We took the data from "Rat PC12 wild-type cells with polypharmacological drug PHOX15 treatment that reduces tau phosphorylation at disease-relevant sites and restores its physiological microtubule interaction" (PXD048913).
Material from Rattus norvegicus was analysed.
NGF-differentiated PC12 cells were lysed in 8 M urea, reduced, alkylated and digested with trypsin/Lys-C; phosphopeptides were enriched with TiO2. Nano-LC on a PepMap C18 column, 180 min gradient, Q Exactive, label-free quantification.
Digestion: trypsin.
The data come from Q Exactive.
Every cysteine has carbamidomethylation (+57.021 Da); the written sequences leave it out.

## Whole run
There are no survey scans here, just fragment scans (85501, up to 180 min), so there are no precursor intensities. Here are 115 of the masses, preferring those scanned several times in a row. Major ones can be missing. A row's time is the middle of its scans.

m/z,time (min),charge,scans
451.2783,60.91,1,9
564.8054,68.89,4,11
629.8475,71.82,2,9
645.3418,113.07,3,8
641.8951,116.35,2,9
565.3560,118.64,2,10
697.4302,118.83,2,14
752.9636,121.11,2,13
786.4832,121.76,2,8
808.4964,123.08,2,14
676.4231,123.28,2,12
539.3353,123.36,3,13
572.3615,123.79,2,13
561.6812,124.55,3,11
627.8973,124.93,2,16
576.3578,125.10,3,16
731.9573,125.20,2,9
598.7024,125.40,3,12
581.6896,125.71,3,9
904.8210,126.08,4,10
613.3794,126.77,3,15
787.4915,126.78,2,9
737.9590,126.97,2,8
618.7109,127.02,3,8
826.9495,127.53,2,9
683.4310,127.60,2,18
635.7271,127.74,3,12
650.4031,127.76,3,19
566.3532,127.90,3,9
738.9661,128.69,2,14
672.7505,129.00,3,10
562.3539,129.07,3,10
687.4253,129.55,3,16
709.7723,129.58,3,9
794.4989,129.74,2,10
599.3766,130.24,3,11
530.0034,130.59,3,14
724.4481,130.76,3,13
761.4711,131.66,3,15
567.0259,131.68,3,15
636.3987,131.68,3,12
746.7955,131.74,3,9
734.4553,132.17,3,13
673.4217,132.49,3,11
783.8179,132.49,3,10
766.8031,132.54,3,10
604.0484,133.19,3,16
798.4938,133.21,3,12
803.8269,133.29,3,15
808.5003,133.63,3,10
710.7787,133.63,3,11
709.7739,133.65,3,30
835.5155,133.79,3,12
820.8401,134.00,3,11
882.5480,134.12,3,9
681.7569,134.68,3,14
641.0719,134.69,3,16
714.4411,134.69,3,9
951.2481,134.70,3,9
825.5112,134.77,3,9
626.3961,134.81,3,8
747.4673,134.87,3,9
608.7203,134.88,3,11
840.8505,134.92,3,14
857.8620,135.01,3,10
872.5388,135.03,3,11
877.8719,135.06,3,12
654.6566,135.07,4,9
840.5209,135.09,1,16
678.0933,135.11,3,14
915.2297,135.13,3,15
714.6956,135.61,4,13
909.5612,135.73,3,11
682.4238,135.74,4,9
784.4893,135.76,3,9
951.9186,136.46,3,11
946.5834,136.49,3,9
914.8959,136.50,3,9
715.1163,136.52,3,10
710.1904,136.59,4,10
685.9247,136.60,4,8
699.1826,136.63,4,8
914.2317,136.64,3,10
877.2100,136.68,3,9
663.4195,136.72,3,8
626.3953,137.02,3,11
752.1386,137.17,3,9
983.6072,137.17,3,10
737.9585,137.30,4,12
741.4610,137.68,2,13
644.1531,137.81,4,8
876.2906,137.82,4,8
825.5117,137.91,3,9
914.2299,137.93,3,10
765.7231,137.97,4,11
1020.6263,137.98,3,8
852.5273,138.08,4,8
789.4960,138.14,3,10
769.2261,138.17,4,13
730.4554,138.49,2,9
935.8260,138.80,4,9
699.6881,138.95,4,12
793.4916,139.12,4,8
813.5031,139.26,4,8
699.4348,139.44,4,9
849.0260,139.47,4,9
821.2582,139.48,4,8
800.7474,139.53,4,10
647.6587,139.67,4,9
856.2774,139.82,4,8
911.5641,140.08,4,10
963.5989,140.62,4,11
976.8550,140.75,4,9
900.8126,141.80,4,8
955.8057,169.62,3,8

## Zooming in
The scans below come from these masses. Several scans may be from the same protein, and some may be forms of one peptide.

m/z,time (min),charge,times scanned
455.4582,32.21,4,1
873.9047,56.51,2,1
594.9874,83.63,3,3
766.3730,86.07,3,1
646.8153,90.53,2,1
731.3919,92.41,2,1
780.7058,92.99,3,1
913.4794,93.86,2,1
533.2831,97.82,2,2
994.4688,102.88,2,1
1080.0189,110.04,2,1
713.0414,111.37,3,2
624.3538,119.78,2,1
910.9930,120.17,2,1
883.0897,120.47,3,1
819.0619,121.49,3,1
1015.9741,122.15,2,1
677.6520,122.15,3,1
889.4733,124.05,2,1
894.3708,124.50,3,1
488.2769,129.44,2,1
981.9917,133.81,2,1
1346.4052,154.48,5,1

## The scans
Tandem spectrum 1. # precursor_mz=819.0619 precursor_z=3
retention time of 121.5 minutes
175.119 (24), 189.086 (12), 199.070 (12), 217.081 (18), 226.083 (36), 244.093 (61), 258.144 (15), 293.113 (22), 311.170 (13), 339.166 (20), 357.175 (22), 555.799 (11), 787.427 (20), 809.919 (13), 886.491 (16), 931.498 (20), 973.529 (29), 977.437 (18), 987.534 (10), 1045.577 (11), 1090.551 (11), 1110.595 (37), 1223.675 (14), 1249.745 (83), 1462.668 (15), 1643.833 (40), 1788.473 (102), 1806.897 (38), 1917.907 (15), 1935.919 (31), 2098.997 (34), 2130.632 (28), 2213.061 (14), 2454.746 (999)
Best match: ENLYEYGESFIHSVAVNEVQK
Assignment confidence: confident, 99%
Could also be: -
Fragment annotation: 226.083 -> b2-H2O; 244.093 -> b2; 258.144 -> y2-NH3; 339.166 -> b3-H2O; 357.175 -> b3; 555.799 -> y10++; 787.427 -> y7; 886.491 -> y8; 973.529 -> y9; 1110.595 -> y10; 1223.675 -> y11; 1643.833 -> y15; 1806.897 -> y16; 1917.907 -> y17-H2O; 1935.919 -> y17; 2098.997 -> y18

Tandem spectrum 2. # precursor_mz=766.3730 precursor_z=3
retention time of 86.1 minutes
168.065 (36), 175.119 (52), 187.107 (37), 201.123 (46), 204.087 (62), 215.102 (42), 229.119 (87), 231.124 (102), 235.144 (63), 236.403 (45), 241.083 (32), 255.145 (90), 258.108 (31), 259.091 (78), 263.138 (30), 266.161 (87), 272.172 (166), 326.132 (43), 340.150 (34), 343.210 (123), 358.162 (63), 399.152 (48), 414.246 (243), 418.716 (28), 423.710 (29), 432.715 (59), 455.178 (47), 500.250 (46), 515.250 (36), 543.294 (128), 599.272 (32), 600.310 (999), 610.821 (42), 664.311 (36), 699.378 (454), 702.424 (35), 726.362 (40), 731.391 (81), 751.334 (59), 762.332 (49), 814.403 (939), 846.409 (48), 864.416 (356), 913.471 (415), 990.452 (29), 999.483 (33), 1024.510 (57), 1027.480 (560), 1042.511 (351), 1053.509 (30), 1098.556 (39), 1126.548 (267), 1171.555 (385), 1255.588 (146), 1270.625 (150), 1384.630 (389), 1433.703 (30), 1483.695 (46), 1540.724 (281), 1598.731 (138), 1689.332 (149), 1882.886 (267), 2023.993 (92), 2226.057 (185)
Best match: KHPDADSLYVEEVDVGEAAPR
Assignment confidence: confident, 99%
Could also be: -
Fragment annotation: 175.119 -> y1; 187.107 -> VD-CO internal; 201.123 -> SL internal; 215.102 -> VD internal; 229.119 -> VE internal; 241.083 -> EE-H2O internal; 255.145 -> y2-NH3; 258.108 -> GEA internal; 259.091 -> EE internal; 263.138 -> y5-H2O++; 266.161 -> b2; 272.172 -> y2; 340.150 -> VEE-H2O internal; 343.210 -> y3; 358.162 -> VEE internal; 399.152 -> PDAD internal; 414.246 -> y4; 423.710 -> b8-H2O++; 432.715 -> b8++; 543.294 -> y5; 600.310 -> y6; 664.311 -> b6; 699.378 -> y7; 751.334 -> b7; 814.403 -> y8; 846.409 -> b8-H2O; 864.416 -> b8; 913.471 -> y9; 999.483 -> a9; 1024.510 -> y10-H2O; 1027.480 -> b9; 1042.511 -> y10; 1098.556 -> a10; 1126.548 -> b10; 1171.555 -> y11; 1255.588 -> b11; 1270.625 -> y12; 1384.630 -> b12; 1433.703 -> y13; 1483.695 -> b13; 1598.731 -> b14

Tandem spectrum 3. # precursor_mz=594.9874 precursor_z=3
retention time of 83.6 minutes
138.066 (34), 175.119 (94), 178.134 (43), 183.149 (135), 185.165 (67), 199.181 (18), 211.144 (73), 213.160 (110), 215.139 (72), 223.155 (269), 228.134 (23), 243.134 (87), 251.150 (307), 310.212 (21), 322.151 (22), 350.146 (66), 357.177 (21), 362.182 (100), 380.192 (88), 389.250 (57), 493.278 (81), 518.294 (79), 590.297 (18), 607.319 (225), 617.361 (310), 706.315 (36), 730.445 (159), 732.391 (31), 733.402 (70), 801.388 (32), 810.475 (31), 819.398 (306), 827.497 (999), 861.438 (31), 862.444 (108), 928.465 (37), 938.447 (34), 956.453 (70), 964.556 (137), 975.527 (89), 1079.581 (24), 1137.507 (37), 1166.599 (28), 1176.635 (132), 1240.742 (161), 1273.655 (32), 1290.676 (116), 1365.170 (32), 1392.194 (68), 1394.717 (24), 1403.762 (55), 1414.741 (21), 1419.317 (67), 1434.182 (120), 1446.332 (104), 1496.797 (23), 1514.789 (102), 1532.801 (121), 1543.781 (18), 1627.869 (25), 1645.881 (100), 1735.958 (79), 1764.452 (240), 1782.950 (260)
Best match: HLEINPDHPIVETLR
Assignment confidence: confident, 99%
Could also be: -
Fragment annotation: 175.119 -> y1; 183.149 -> PI-CO internal; 185.165 -> IV-CO internal; 211.144 -> PI internal; 213.160 -> IV internal; 215.139 -> TL internal; 223.155 -> a2; 228.134 -> IN internal; 243.134 -> LE internal; 251.150 -> b2; 310.212 -> PIV internal; 350.146 -> PDH internal; 357.177 -> EIN internal; 362.182 -> b3-H2O; 380.192 -> b3; 389.250 -> y3; 493.278 -> b4; 518.294 -> y4; 590.297 -> b5-NH3; 607.319 -> b5; 617.361 -> y5; 730.445 -> y6; 801.388 -> b7-H2O; 810.475 -> y7-NH3; 819.398 -> b7; 827.497 -> y7; 928.465 -> a8; 938.447 -> b8-H2O; 956.453 -> b8; 964.556 -> y8; 1079.581 -> y9; 1166.599 -> b10; 1176.635 -> y10; 1273.655 -> y11-NH3; 1290.676 -> y11; 1403.762 -> y12; 1514.789 -> y13-H2O; 1532.801 -> y13; 1627.869 -> y14-H2O; 1645.881 -> y14; 1782.950 -> parent

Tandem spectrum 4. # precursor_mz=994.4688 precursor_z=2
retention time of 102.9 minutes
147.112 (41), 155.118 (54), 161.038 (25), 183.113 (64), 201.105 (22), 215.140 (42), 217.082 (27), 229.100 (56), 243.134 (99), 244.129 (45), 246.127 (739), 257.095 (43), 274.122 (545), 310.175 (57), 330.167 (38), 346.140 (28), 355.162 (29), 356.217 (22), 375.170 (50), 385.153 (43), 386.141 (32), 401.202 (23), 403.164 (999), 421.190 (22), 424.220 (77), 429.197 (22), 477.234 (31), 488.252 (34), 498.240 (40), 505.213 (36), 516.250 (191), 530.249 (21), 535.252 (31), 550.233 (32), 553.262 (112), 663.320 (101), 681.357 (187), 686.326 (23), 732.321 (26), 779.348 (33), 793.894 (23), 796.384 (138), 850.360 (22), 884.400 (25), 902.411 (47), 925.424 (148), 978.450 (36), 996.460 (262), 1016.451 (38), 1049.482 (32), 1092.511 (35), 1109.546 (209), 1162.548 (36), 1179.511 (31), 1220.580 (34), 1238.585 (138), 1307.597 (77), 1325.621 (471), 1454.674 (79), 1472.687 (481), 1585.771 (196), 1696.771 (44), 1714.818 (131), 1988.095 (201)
Best match: CLELFSELAEDKENYK
Assignment confidence: confident, 99%
Could also be: -
Fragment annotation: 147.112 -> y1; 215.140 -> LE-CO internal; 217.082 -> SE internal; 243.134 -> LE internal; 244.129 -> DK internal; 246.127 -> a2; 274.122 -> b2; 310.175 -> y2; 330.167 -> SEL internal; 356.217 -> LEL internal; 375.170 -> a3; 385.153 -> b3-H2O; 401.202 -> SELA internal; 403.164 -> b3; 424.220 -> y3; 429.197 -> LAED internal; 477.234 -> ELFS internal; 488.252 -> a4; 498.240 -> b4-H2O; 516.250 -> b4; 535.252 -> y4-H2O; 553.262 -> y4; 663.320 -> b5; 681.357 -> y5; 779.348 -> y6-NH3; 796.384 -> y6; 925.424 -> y7; 978.450 -> y8-H2O; 996.460 -> y8; 1092.511 -> y9-NH3; 1109.546 -> y9; 1220.580 -> y10-H2O; 1238.585 -> y10; 1325.621 -> y11; 1454.674 -> y12-H2O; 1472.687 -> y12; 1585.771 -> y13; 1714.818 -> y14

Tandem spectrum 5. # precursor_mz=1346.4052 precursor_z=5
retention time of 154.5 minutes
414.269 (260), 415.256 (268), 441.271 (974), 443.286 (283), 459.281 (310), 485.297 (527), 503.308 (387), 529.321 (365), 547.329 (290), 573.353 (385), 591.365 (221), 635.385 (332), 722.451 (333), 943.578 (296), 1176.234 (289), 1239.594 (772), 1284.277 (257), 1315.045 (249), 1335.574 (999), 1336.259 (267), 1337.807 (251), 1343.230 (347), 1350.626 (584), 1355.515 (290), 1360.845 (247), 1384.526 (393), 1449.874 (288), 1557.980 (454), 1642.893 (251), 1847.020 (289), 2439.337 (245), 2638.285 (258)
Best match: unidentified

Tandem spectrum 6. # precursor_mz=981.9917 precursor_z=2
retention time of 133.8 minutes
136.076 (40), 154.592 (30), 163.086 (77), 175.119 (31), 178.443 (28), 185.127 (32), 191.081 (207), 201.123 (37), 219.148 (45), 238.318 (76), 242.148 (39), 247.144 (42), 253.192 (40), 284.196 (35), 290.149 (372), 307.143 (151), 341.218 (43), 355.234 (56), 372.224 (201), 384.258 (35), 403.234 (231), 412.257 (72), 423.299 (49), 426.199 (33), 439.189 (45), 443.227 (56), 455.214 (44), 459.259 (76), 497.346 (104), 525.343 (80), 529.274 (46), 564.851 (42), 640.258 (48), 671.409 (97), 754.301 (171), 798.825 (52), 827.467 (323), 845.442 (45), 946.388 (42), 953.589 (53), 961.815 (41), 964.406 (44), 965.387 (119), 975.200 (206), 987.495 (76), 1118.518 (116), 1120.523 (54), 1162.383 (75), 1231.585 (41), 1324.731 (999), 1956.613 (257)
Best match: (+43.01)-FVLSGANIMCPGLTSPGAK
Assignment confidence: possible, 40%
Could also be: -
Fragment annotation: 163.086 -> a1; 191.081 -> b1; 201.123 -> y2-NH3; 290.149 -> b2; 372.224 -> y4; 403.234 -> b3; 459.259 -> y5; 529.274 -> b5-H2O; 827.467 -> y9; 845.442 -> b8; 987.495 -> y10; 1118.518 -> y11

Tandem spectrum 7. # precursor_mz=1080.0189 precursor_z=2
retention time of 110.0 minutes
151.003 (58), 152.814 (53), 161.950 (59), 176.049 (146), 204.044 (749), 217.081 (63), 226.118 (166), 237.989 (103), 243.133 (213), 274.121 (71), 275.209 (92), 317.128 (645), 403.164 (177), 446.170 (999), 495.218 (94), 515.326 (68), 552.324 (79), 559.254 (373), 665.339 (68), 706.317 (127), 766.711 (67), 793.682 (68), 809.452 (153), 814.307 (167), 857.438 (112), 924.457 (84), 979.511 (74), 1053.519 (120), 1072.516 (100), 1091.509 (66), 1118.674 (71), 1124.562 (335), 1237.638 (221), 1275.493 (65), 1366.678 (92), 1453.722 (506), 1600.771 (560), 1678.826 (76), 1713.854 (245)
Best match: (+43.01)-CLELFSELAEDKENYKK
Assignment confidence: probable, 90%
Could also be: -
Fragment annotation: 176.049 -> a1; 204.044 -> b1; 217.081 -> SE internal; 243.133 -> LE internal; 275.209 -> y2; 317.128 -> b2; 446.170 -> b3; 552.324 -> y4; 559.254 -> b4; 706.317 -> b5; 809.452 -> y6; 857.438 -> y14++; 1053.519 -> y8; 1124.562 -> y9; 1237.638 -> y10; 1366.678 -> y11; 1453.722 -> y12; 1600.771 -> y13; 1713.854 -> y14

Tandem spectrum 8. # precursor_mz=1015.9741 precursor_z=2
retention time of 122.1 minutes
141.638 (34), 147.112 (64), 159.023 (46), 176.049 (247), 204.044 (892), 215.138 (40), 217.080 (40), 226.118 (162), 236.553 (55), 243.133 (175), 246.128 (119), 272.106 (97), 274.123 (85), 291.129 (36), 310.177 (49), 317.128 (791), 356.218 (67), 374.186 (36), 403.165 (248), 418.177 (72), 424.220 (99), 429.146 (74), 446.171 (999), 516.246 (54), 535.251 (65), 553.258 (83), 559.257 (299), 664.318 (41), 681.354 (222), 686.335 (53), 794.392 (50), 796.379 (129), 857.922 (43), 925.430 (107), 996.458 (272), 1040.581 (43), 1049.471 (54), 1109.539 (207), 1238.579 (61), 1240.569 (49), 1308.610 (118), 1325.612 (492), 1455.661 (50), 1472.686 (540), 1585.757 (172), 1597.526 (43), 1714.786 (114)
Against scan 4, this peptide measures about 43.01 Da heavier. Recurring here: that scan's y7, y8, y9, y10, y11, y12, y13 and y14. Shifted by that mass: scan 4's b2 to 317.128, b3 to 446.171, b4 to 559.257.
Best match: (+43.01)-CLELFSELAEDKENYK
Assignment confidence: probable, 90%
Could also be: -
Fragment annotation: 147.112 -> y1; 176.049 -> a1; 204.044 -> b1; 215.138 -> LE-CO internal; 217.080 -> SE internal; 243.133 -> LE internal; 310.177 -> y2; 317.128 -> b2; 356.218 -> LEL internal; 418.177 -> a3; 424.220 -> y3; 446.171 -> b3; 535.251 -> y4-H2O; 553.258 -> y4; 559.257 -> b4; 664.318 -> y5-NH3; 681.354 -> y5; 796.379 -> y6; 857.922 -> y14++; 925.430 -> y7; 996.458 -> y8; 1109.539 -> y9; 1238.579 -> y10; 1308.610 -> y11-NH3; 1325.612 -> y11; 1455.661 -> y12-NH3; 1472.686 -> y12; 1585.757 -> y13; 1714.786 -> y14

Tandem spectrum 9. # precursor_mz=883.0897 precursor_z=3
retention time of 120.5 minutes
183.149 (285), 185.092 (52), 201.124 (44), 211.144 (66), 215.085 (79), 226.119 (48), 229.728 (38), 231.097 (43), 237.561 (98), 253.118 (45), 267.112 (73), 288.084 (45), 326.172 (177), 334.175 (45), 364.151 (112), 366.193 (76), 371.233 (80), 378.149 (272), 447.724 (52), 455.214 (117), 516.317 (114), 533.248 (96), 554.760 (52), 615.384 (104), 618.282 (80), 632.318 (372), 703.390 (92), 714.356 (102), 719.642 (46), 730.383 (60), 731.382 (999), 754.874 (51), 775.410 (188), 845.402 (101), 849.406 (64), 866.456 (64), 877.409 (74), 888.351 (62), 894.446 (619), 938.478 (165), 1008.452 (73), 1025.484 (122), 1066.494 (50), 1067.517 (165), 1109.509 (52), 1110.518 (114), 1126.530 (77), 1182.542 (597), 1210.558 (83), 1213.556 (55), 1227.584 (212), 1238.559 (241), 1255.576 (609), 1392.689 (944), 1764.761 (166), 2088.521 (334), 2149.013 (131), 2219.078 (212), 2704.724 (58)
Best match: (+43.01)-RGFEVVYMTEPIDEYCVQQLK
Assignment confidence: likely, 80%
Could also be: -
Fragment annotation: 183.149 -> PI-CO internal; 211.144 -> PI internal; 231.097 -> TE internal; 326.172 -> PID internal; 366.193 -> b6++; 371.233 -> y3-NH3; 447.724 -> b7++; 455.214 -> EPID internal; 516.317 -> y4; 533.248 -> b4; 554.760 -> b9-H2O++; 615.384 -> y5; 632.318 -> b5; 703.390 -> a6; 714.356 -> b6-NH3; 731.382 -> b6; 775.410 -> y6; 866.456 -> a7; 877.409 -> y14++; 894.446 -> b7; 938.478 -> y7; 1008.452 -> b8-NH3; 1025.484 -> b8; 1066.494 -> b17++; 1067.517 -> y8; 1109.509 -> b9-NH3; 1126.530 -> b9; 1182.542 -> y9; 1227.584 -> a10; 1238.559 -> b10-NH3; 1255.576 -> b10; 1392.689 -> y11

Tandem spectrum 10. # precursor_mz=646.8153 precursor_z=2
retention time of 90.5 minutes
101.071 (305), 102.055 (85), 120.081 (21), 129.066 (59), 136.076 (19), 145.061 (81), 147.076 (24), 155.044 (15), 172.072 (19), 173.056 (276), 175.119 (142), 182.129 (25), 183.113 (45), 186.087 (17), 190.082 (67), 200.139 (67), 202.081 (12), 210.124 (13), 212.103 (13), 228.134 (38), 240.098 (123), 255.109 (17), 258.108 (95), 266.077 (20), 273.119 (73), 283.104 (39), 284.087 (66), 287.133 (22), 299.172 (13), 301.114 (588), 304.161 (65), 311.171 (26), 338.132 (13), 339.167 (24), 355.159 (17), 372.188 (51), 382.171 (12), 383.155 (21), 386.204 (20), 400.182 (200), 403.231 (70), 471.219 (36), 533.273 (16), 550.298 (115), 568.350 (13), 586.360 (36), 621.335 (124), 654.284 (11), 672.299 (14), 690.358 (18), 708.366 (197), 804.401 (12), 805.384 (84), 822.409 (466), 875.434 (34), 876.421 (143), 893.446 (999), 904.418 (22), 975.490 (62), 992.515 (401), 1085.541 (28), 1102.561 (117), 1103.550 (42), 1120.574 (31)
Best match: (+43.01)-EQVANSAFVER
Assignment confidence: probable, 90%
Could also be: -
Fragment annotation: 101.071 -> Imm-Q; 102.055 -> Imm-E; 120.081 -> Imm-F; 145.061 -> a1; 173.056 -> b1; 175.119 -> y1; 186.087 -> AN internal; 200.139 -> QV-CO internal; 202.081 -> NS internal; 228.134 -> QV internal; 273.119 -> a2; 283.104 -> b2-H2O; 284.087 -> b2-NH3; 287.133 -> y2-NH3; 299.172 -> QVA internal; 301.114 -> b2; 304.161 -> y2; 311.171 -> y5++; 372.188 -> a3; 382.171 -> b3-H2O; 383.155 -> b3-NH3; 386.204 -> y3-NH3; 400.182 -> b3; 403.231 -> y3; 471.219 -> b4; 533.273 -> y4-NH3; 550.298 -> y4; 621.335 -> y5; 654.284 -> b6-H2O; 672.299 -> b6; 690.358 -> y6-H2O; 708.366 -> y6; 804.401 -> y7-H2O; 805.384 -> y7-NH3; 822.409 -> y7; 875.434 -> y8-H2O; 876.421 -> y8-NH3; 893.446 -> y8; 975.490 -> y9-NH3; 992.515 -> y9; 1102.561 -> y10-H2O; 1103.550 -> y10-NH3; 1120.574 -> y10

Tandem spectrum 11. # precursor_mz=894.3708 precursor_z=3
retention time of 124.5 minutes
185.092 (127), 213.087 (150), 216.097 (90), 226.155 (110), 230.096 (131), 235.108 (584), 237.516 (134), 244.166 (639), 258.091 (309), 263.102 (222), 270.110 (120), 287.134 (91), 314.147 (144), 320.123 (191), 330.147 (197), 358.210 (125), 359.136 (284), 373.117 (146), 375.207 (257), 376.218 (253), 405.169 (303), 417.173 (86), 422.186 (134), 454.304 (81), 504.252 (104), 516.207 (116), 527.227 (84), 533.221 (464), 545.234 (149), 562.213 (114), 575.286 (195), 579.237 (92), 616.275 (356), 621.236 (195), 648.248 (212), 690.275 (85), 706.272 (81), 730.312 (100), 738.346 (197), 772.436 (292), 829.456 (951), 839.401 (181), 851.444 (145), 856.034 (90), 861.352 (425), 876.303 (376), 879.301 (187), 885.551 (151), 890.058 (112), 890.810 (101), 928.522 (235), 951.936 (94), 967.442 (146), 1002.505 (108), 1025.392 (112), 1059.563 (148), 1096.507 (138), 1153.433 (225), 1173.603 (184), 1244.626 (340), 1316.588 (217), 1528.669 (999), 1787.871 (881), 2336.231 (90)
Best match: DFGWDPCFQPDGYEQTYAEMPK
Assignment confidence: confident, 99%
Could also be: -
Fragment annotation: 226.155 -> y2-H2O; 235.108 -> a2; 244.166 -> y2; 263.102 -> b2; 270.110 -> PDG internal; 320.123 -> b3; 359.136 -> GWD internal; 373.117 -> DPC internal; 375.207 -> y3; 504.252 -> y4; 533.221 -> PCFQ internal; 562.213 -> PDGYE internal; 575.286 -> y5; 621.236 -> b5; 690.275 -> PDGYEQ internal; 738.346 -> y6; 839.401 -> y7; 856.034 -> y21+++; 967.442 -> y8; 1025.392 -> b8; 1096.507 -> y9; 1153.433 -> b9; 1316.588 -> y11; 1528.669 -> y13

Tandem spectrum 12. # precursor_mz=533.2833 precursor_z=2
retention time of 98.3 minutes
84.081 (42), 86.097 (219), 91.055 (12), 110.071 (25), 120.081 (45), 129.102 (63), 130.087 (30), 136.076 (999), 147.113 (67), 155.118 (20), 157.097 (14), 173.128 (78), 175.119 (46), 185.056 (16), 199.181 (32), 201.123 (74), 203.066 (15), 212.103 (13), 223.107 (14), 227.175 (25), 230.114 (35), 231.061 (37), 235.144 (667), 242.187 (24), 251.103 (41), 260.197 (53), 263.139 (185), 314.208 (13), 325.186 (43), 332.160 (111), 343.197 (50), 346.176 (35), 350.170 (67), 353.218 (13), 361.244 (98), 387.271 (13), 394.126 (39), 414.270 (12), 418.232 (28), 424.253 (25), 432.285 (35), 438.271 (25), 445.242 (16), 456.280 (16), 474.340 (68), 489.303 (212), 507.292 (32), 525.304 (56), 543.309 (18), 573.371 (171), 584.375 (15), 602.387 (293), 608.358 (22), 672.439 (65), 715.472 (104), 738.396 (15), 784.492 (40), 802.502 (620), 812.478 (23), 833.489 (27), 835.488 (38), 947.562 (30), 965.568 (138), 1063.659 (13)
Best match: DDYVVSLVR
Assignment confidence: confident, 98%
Could also be: -
Fragment annotation: 86.097 -> Imm-L/I; 136.076 -> Imm-Y; 175.119 -> y1; 203.066 -> a2; 231.061 -> b2; 387.271 -> y3; 394.126 -> b3; 573.371 -> y5; 672.439 -> y6
Probably co-isolated: VYSILGATLK, 2+, precursor 532.82. Ions: 147.113 -> y1; 260.197 -> y2; 263.139 -> b2; 350.170 -> b3; 361.244 -> y3; 489.303 -> y5; 602.387 -> y6; 715.472 -> y7; 802.502 -> y8; 965.568 -> y9

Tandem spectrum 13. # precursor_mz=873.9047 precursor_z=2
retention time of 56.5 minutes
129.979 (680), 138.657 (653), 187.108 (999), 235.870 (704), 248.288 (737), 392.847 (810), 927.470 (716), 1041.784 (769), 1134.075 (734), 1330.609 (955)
Best match: SVTESSTQTSSSINYR
Assignment confidence: possible, 60%
Could also be: -
Fragment annotation: 187.108 -> b2; 927.470 -> y8; 1330.609 -> y12

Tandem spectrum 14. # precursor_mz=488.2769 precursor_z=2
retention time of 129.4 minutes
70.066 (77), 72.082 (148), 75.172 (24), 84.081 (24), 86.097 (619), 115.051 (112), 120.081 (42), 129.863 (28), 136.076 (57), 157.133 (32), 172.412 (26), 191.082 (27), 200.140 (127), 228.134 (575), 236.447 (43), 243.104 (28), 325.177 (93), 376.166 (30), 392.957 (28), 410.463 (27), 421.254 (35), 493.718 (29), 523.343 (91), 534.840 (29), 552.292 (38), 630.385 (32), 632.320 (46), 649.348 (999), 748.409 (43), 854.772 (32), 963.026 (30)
Best match: NLVKGSTEK
Assignment confidence: likely, 75%
Could also be: -
Fragment annotation: 72.082 -> Imm-V; 84.081 -> Imm-K-NH3; 86.097 -> Imm-L/I; 200.140 -> a2; 228.134 -> b2; 325.177 -> y6++; 632.320 -> y6-NH3; 649.348 -> y6; 748.409 -> y7

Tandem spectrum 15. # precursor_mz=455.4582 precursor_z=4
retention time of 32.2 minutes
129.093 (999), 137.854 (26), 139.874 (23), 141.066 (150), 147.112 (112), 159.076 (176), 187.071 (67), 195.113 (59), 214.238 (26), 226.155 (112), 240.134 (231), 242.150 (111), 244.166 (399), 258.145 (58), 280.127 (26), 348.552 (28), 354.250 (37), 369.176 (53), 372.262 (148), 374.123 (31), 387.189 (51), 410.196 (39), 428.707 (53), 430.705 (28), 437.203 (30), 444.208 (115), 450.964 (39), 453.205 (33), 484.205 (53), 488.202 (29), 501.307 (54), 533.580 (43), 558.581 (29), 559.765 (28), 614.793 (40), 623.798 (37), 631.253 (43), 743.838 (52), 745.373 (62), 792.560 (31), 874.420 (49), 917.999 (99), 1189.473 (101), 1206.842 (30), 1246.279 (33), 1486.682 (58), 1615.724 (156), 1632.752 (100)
Best match: GEKEEEDKEDEEKPK
Assignment confidence: probable, 90%
Could also be: -
Fragment annotation: 147.112 -> y1; 159.076 -> a2; 187.071 -> b2; 226.155 -> y2-H2O; 240.134 -> EK-H2O internal; 242.150 -> y4-H2O++; 244.166 -> y2; 258.145 -> EK internal; 354.250 -> y3-H2O; 369.176 -> EKE-H2O internal; 372.262 -> y3; 387.189 -> EKE internal; 428.707 -> y7-H2O++; 444.208 -> b4; 450.964 -> parent-H2O++++; 488.202 -> DKED internal; 501.307 -> y4; 614.793 -> y10-H2O++; 623.798 -> y10++; 743.838 -> y12-H2O++; 745.373 -> y6; 874.420 -> y7; 1189.473 -> b10; 1486.682 -> y12-H2O; 1615.724 -> y13-NH3; 1632.752 -> y13

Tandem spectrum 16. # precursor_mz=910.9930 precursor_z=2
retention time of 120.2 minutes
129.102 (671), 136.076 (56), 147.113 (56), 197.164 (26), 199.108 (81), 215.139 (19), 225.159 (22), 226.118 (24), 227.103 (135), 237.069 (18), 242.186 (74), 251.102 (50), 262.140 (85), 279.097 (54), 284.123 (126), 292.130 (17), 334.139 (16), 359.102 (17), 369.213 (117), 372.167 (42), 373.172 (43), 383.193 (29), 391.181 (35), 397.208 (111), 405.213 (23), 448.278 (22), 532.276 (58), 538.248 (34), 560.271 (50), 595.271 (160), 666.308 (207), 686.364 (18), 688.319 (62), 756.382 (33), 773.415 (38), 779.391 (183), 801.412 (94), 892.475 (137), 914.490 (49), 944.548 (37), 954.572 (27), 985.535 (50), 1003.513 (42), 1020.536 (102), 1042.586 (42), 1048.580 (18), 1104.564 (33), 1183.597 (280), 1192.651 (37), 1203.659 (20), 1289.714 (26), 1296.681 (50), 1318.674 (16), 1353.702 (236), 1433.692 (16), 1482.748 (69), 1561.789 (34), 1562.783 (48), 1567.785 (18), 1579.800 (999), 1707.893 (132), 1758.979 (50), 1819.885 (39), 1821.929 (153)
Best match: LKPEGLYQLLAGFEDK
Assignment confidence: confident, 99%
Could also be: -
Fragment annotation: 129.102 -> y1-H2O; 136.076 -> Imm-Y; 147.113 -> y1; 199.108 -> PE-CO internal; 225.159 -> b2-NH3; 227.103 -> PE internal; 242.186 -> b2; 262.140 -> y2; 284.123 -> PEG internal; 292.130 -> YQ internal; 334.139 -> GFE internal; 373.172 -> y3-H2O; 391.181 -> y3; 397.208 -> PEGL internal; 405.213 -> LYQ internal; 538.248 -> y4; 560.271 -> PEGLY internal; 595.271 -> y5; 666.308 -> y6; 779.391 -> y7; 892.475 -> y8; 1003.513 -> y9-NH3; 1020.536 -> y9; 1042.586 -> b9; 1183.597 -> y10; 1296.681 -> y11; 1353.702 -> y12; 1482.748 -> y13; 1561.789 -> y14-H2O; 1562.783 -> y14-NH3; 1579.800 -> y14; 1707.893 -> y15

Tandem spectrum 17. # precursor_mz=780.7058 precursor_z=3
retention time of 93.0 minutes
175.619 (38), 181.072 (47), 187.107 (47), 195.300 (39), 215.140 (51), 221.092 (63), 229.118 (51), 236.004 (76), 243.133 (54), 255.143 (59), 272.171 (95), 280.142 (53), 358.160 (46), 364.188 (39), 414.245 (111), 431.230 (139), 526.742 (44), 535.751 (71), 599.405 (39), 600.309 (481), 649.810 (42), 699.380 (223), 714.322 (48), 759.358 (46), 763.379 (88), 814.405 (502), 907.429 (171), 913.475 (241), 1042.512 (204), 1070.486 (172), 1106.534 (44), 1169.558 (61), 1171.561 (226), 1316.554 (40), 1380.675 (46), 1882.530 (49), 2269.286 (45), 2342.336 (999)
Relative to scan 2, this peptide measures about 43.00 Da heavier. Recurring here: scan 2's y2, y4, y6, y7, y8, y9, y10 and y11. Moved by the same mass: scan 2's b8 to 907.429, b9 to 1070.486, b10 to 1169.558.
Best match: (+43.01)-KHPDADSLYVEEVDVGEAAPR
Assignment confidence: likely, 75%
Could also be: -
Fragment annotation: 229.118 -> VE internal; 255.143 -> y2-NH3; 272.171 -> y2; 358.160 -> VEE internal; 364.188 -> SLY internal; 414.245 -> y4; 526.742 -> b9-H2O++; 535.751 -> b9++; 600.309 -> y6; 649.810 -> b11++; 699.380 -> y7; 714.322 -> b12++; 814.405 -> y8; 907.429 -> b8; 913.475 -> y9; 1042.512 -> y10; 1070.486 -> b9; 1169.558 -> b10; 1171.561 -> y11

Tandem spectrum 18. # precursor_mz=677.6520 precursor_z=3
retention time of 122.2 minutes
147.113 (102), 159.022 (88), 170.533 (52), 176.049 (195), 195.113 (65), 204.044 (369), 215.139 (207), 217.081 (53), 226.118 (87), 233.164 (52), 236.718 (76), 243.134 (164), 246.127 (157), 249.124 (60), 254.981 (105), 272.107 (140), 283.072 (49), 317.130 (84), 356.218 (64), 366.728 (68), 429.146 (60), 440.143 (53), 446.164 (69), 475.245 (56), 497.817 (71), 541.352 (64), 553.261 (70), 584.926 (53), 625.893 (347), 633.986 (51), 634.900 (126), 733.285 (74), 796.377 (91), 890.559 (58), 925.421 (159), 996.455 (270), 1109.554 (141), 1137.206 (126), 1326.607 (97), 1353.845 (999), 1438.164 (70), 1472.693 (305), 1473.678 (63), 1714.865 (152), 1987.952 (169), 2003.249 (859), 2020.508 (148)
The same neutral mass as scan 8, in a different charge state and at about the same time. The peaks in common include that scan's b3, y1, y4, y6, y7, y8, y9 and y12.
Best match: (+43.01)-CLELFSELAEDKENYK
Assignment confidence: probable, 90%
Could also be: -
Fragment annotation: 147.113 -> y1; 176.049 -> a1; 204.044 -> b1; 317.130 -> b2; 356.218 -> LEL internal; 446.164 -> b3; 553.261 -> y4; 796.377 -> y6; 925.421 -> y7; 996.455 -> y8; 1109.554 -> y9; 1472.693 -> y12

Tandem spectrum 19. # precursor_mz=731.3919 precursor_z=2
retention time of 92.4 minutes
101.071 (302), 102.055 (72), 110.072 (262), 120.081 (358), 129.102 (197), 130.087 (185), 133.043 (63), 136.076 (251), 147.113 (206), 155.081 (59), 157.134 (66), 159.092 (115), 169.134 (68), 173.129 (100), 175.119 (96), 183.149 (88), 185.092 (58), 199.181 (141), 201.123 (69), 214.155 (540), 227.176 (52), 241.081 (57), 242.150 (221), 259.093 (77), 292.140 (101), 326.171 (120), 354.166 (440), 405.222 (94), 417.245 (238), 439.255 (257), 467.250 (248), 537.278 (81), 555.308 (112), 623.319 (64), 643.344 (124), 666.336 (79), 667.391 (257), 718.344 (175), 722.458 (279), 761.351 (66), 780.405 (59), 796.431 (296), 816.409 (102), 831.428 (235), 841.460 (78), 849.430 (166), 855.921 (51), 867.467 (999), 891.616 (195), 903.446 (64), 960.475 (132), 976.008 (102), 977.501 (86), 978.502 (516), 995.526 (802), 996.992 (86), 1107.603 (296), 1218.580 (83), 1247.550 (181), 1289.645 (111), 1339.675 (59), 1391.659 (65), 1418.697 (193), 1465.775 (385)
Best match: (-17.03)-QELIQAEIHNGVK
Assignment confidence: confident, 99%
Could also be: -
Fragment annotation: 101.071 -> Imm-Q; 102.055 -> Imm-E; 110.072 -> Imm-H; 129.102 -> y1-H2O; 130.087 -> y1-NH3; 147.113 -> y1; 199.181 -> LI-CO internal; 214.155 -> IQ-CO internal; 227.176 -> LI internal; 241.081 -> b2; 242.150 -> IQ internal; 326.171 -> a3; 354.166 -> b3; 417.245 -> y4; 439.255 -> a4; 467.250 -> b4; 537.278 -> y5-NH3; 667.391 -> y6; 796.431 -> y7; 867.467 -> y8; 978.502 -> y9-NH3; 995.526 -> y9

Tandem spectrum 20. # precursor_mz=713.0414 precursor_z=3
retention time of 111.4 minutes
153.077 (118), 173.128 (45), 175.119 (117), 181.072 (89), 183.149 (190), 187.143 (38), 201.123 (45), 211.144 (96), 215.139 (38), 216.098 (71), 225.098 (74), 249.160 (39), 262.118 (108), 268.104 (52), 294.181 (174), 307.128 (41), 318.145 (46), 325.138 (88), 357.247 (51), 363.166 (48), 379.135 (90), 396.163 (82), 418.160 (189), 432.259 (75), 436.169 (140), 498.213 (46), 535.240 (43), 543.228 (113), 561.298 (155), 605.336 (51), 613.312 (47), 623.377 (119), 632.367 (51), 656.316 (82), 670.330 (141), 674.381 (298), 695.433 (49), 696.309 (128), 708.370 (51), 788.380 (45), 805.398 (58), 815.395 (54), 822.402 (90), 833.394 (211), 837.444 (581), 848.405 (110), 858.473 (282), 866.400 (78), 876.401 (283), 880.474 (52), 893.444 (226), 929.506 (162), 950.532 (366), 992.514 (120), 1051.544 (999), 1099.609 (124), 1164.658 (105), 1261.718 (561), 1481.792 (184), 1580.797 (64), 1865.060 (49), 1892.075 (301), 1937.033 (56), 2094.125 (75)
Best match: (+43.01)-HSQFIGYPITLYLEKER
Assignment confidence: probable, 90%
Could also be: -
Fragment annotation: 153.077 -> a1; 175.119 -> y1; 181.072 -> b1; 268.104 -> b2; 318.145 -> GYP internal; 363.166 -> SQF internal; 379.135 -> b3-NH3; 396.163 -> b3; 432.259 -> y3; 543.228 -> b4; 561.298 -> y4; 656.316 -> b5; 674.381 -> y5; 696.309 -> b6-NH3; 837.444 -> y6; 848.405 -> a7; 876.401 -> b7; 950.532 -> y7; 1164.658 -> y9; 1261.718 -> y10; 1481.792 -> y12

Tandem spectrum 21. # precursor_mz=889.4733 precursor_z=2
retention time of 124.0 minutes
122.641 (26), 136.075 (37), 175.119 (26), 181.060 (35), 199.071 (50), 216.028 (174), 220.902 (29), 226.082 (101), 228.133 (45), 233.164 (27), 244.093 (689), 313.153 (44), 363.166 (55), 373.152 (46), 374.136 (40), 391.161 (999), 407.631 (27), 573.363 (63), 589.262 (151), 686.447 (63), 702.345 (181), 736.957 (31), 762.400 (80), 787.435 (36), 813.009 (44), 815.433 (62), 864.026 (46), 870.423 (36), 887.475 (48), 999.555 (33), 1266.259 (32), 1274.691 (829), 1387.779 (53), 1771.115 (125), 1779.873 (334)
Best match: NEFIPTNFEILALEK
Assignment confidence: probable, 90%
Could also be: -
Fragment annotation: 226.082 -> b2-H2O; 244.093 -> b2; 313.153 -> PTN internal; 363.166 -> a3; 373.152 -> b3-H2O; 374.136 -> b3-NH3; 391.161 -> b3; 573.363 -> y5; 589.262 -> PTNFE internal; 686.447 -> y6; 702.345 -> b6; 1274.691 -> y11; 1387.779 -> y12

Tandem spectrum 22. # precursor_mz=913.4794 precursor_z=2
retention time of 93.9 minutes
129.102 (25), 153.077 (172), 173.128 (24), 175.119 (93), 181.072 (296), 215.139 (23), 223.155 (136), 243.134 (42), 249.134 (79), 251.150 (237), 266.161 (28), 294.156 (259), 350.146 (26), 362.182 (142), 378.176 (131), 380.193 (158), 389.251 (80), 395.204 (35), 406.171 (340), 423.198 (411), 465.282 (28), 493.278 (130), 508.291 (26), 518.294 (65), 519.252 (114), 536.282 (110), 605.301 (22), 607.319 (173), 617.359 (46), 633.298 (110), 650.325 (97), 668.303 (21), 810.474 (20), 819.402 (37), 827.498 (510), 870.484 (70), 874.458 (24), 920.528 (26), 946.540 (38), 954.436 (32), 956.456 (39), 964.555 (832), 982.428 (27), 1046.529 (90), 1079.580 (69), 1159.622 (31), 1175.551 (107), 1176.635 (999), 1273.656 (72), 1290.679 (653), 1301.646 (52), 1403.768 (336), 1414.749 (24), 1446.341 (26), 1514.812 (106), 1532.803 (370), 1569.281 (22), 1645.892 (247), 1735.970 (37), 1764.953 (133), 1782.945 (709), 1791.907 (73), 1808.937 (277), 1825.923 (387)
Relative to scan 3, this peptide measures about 43.00 Da heavier. Recurring here: that scan's y7, y8, y9, y10, y11, y12, y13 and y14. Shifted by that mass: scan 3's b2 to 294.156, b3 to 423.198, b4 to 536.282, b5 to 650.325.
Best match: (+43.01)-HLEINPDHPIVETLR
Assignment confidence: probable, 90%
Could also be: -
Fragment annotation: 153.077 -> a1; 175.119 -> y1; 181.072 -> b1; 215.139 -> TL internal; 243.134 -> LE internal; 266.161 -> a2; 294.156 -> b2; 350.146 -> PDH internal; 389.251 -> y3; 395.204 -> a3; 423.198 -> b3; 508.291 -> a4; 518.294 -> y4; 536.282 -> b4; 605.301 -> b10++; 617.359 -> y5; 633.298 -> b5-NH3; 650.325 -> b5; 810.474 -> y7-NH3; 827.498 -> y7; 946.540 -> y8-H2O; 964.555 -> y8; 982.428 -> b8-NH3; 1079.580 -> y9; 1176.635 -> y10; 1273.656 -> y11-NH3; 1290.679 -> y11; 1403.768 -> y12; 1532.803 -> y13; 1645.892 -> y14

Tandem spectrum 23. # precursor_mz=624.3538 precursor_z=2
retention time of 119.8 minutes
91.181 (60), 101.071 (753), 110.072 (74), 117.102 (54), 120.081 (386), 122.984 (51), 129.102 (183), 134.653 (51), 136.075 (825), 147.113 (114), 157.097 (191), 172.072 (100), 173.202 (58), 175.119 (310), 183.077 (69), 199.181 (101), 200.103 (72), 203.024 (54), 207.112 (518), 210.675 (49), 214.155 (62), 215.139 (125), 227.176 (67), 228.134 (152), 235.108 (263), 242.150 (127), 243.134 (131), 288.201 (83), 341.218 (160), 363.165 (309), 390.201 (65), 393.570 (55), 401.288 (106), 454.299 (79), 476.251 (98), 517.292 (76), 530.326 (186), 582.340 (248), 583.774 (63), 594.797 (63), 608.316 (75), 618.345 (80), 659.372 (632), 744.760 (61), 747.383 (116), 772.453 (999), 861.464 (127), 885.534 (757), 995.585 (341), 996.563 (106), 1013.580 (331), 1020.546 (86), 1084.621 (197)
Best match: YAQLLEELLR
Assignment confidence: confident, 99%
Could also be: -
Fragment annotation: 101.071 -> Imm-Q; 136.075 -> Imm-Y; 175.119 -> y1; 199.181 -> LL-CO internal; 200.103 -> AQ internal; 207.112 -> a2; 214.155 -> QL-CO internal; 215.139 -> LE-CO internal; 227.176 -> LL internal; 235.108 -> b2; 242.150 -> QL internal; 243.134 -> LE internal; 288.201 -> y2; 363.165 -> b3; 401.288 -> y3; 476.251 -> b4; 530.326 -> y4; 659.372 -> y5; 772.453 -> y6; 885.534 -> y7; 995.585 -> y8-H2O; 996.563 -> y8-NH3; 1013.580 -> y8; 1084.621 -> y9

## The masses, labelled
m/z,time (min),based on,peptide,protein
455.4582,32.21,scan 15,GEKEEEDKEDEEKPK,Hsp90ab1
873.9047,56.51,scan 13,SVTESSTQTSSSINYR (uncertain),"Peg3, if the peptide is right"
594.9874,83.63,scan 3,HLEINPDHPIVETLR,Hsp90ab1
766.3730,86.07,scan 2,KHPDADSLYVEEVDVGEAAPR,Aimp1
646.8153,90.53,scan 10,(+43.01)-EQVANSAFVER,Hsp90ab1
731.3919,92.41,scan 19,(-17.03)-QELIQAEIHNGVK,Aimp1
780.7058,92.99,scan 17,(+43.01)-KHPDADSLYVEEVDVGEAAPR (uncertain),"Aimp1, if the peptide is right"
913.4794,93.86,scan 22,(+43.01)-HLEINPDHPIVETLR,Hsp90ab1
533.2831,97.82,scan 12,DDYVVSLVR,Mrpl39
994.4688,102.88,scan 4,CLELFSELAEDKENYK,Hsp90ab1
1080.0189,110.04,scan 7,(+43.01)-CLELFSELAEDKENYKK,Hsp90ab1
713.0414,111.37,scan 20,(+43.01)-HSQFIGYPITLYLEKER,Hsp90ab1
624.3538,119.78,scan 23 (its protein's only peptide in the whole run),YAQLLEELLR,Arhgef40 (rests on one peptide)
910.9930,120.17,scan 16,LKPEGLYQLLAGFEDK,Itpa
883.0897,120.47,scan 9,(+43.01)-RGFEVVYMTEPIDEYCVQQLK (uncertain),"Hsp90ab1, if the peptide is right"
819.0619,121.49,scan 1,ENLYEYGESFIHSVAVNEVQK,Peg3
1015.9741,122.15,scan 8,(+43.01)-CLELFSELAEDKENYK,Hsp90ab1
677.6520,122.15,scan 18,(+43.01)-CLELFSELAEDKENYK,Hsp90ab1
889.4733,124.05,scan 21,NEFIPTNFEILALEK,Ide
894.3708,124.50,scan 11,DFGWDPCFQPDGYEQTYAEMPK,Itpa
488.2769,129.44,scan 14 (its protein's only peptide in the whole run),NLVKGSTEK (uncertain),"Chaf1a, if the peptide is right (rests on one peptide)"
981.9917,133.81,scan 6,(+43.01)-FVLSGANIMCPGLTSPGAK (only a guess),"Mcts1, if the peptide is right"
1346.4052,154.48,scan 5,unknown,-

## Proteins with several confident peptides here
- Scans 2 and 19: 2 peptides of Aminoacyl tRNA synthetase complex-interacting multifunctional protein 1 (Aimp1, Q4G079). These scans cover residues 79-91 and 176-196 of its 321 residues. Scan 17 may belong here too.
- Scans 3, 4, 7, 8, 10, 15, 18, 20 and 22: 6 peptides of Heat shock protein HSP 90-beta (Hsp90ab1, P34058). These scans cover residues 205-221, 235-249, 412-428, 492-502 and 625-639 of its 724 residues. Scan 9 may belong here too.
- Scans 11 and 16: 2 peptides of Inosine triphosphate pyrophosphatase (Itpa, D3ZW55). These scans cover residues 95-110 and 148-169 of its 198 residues.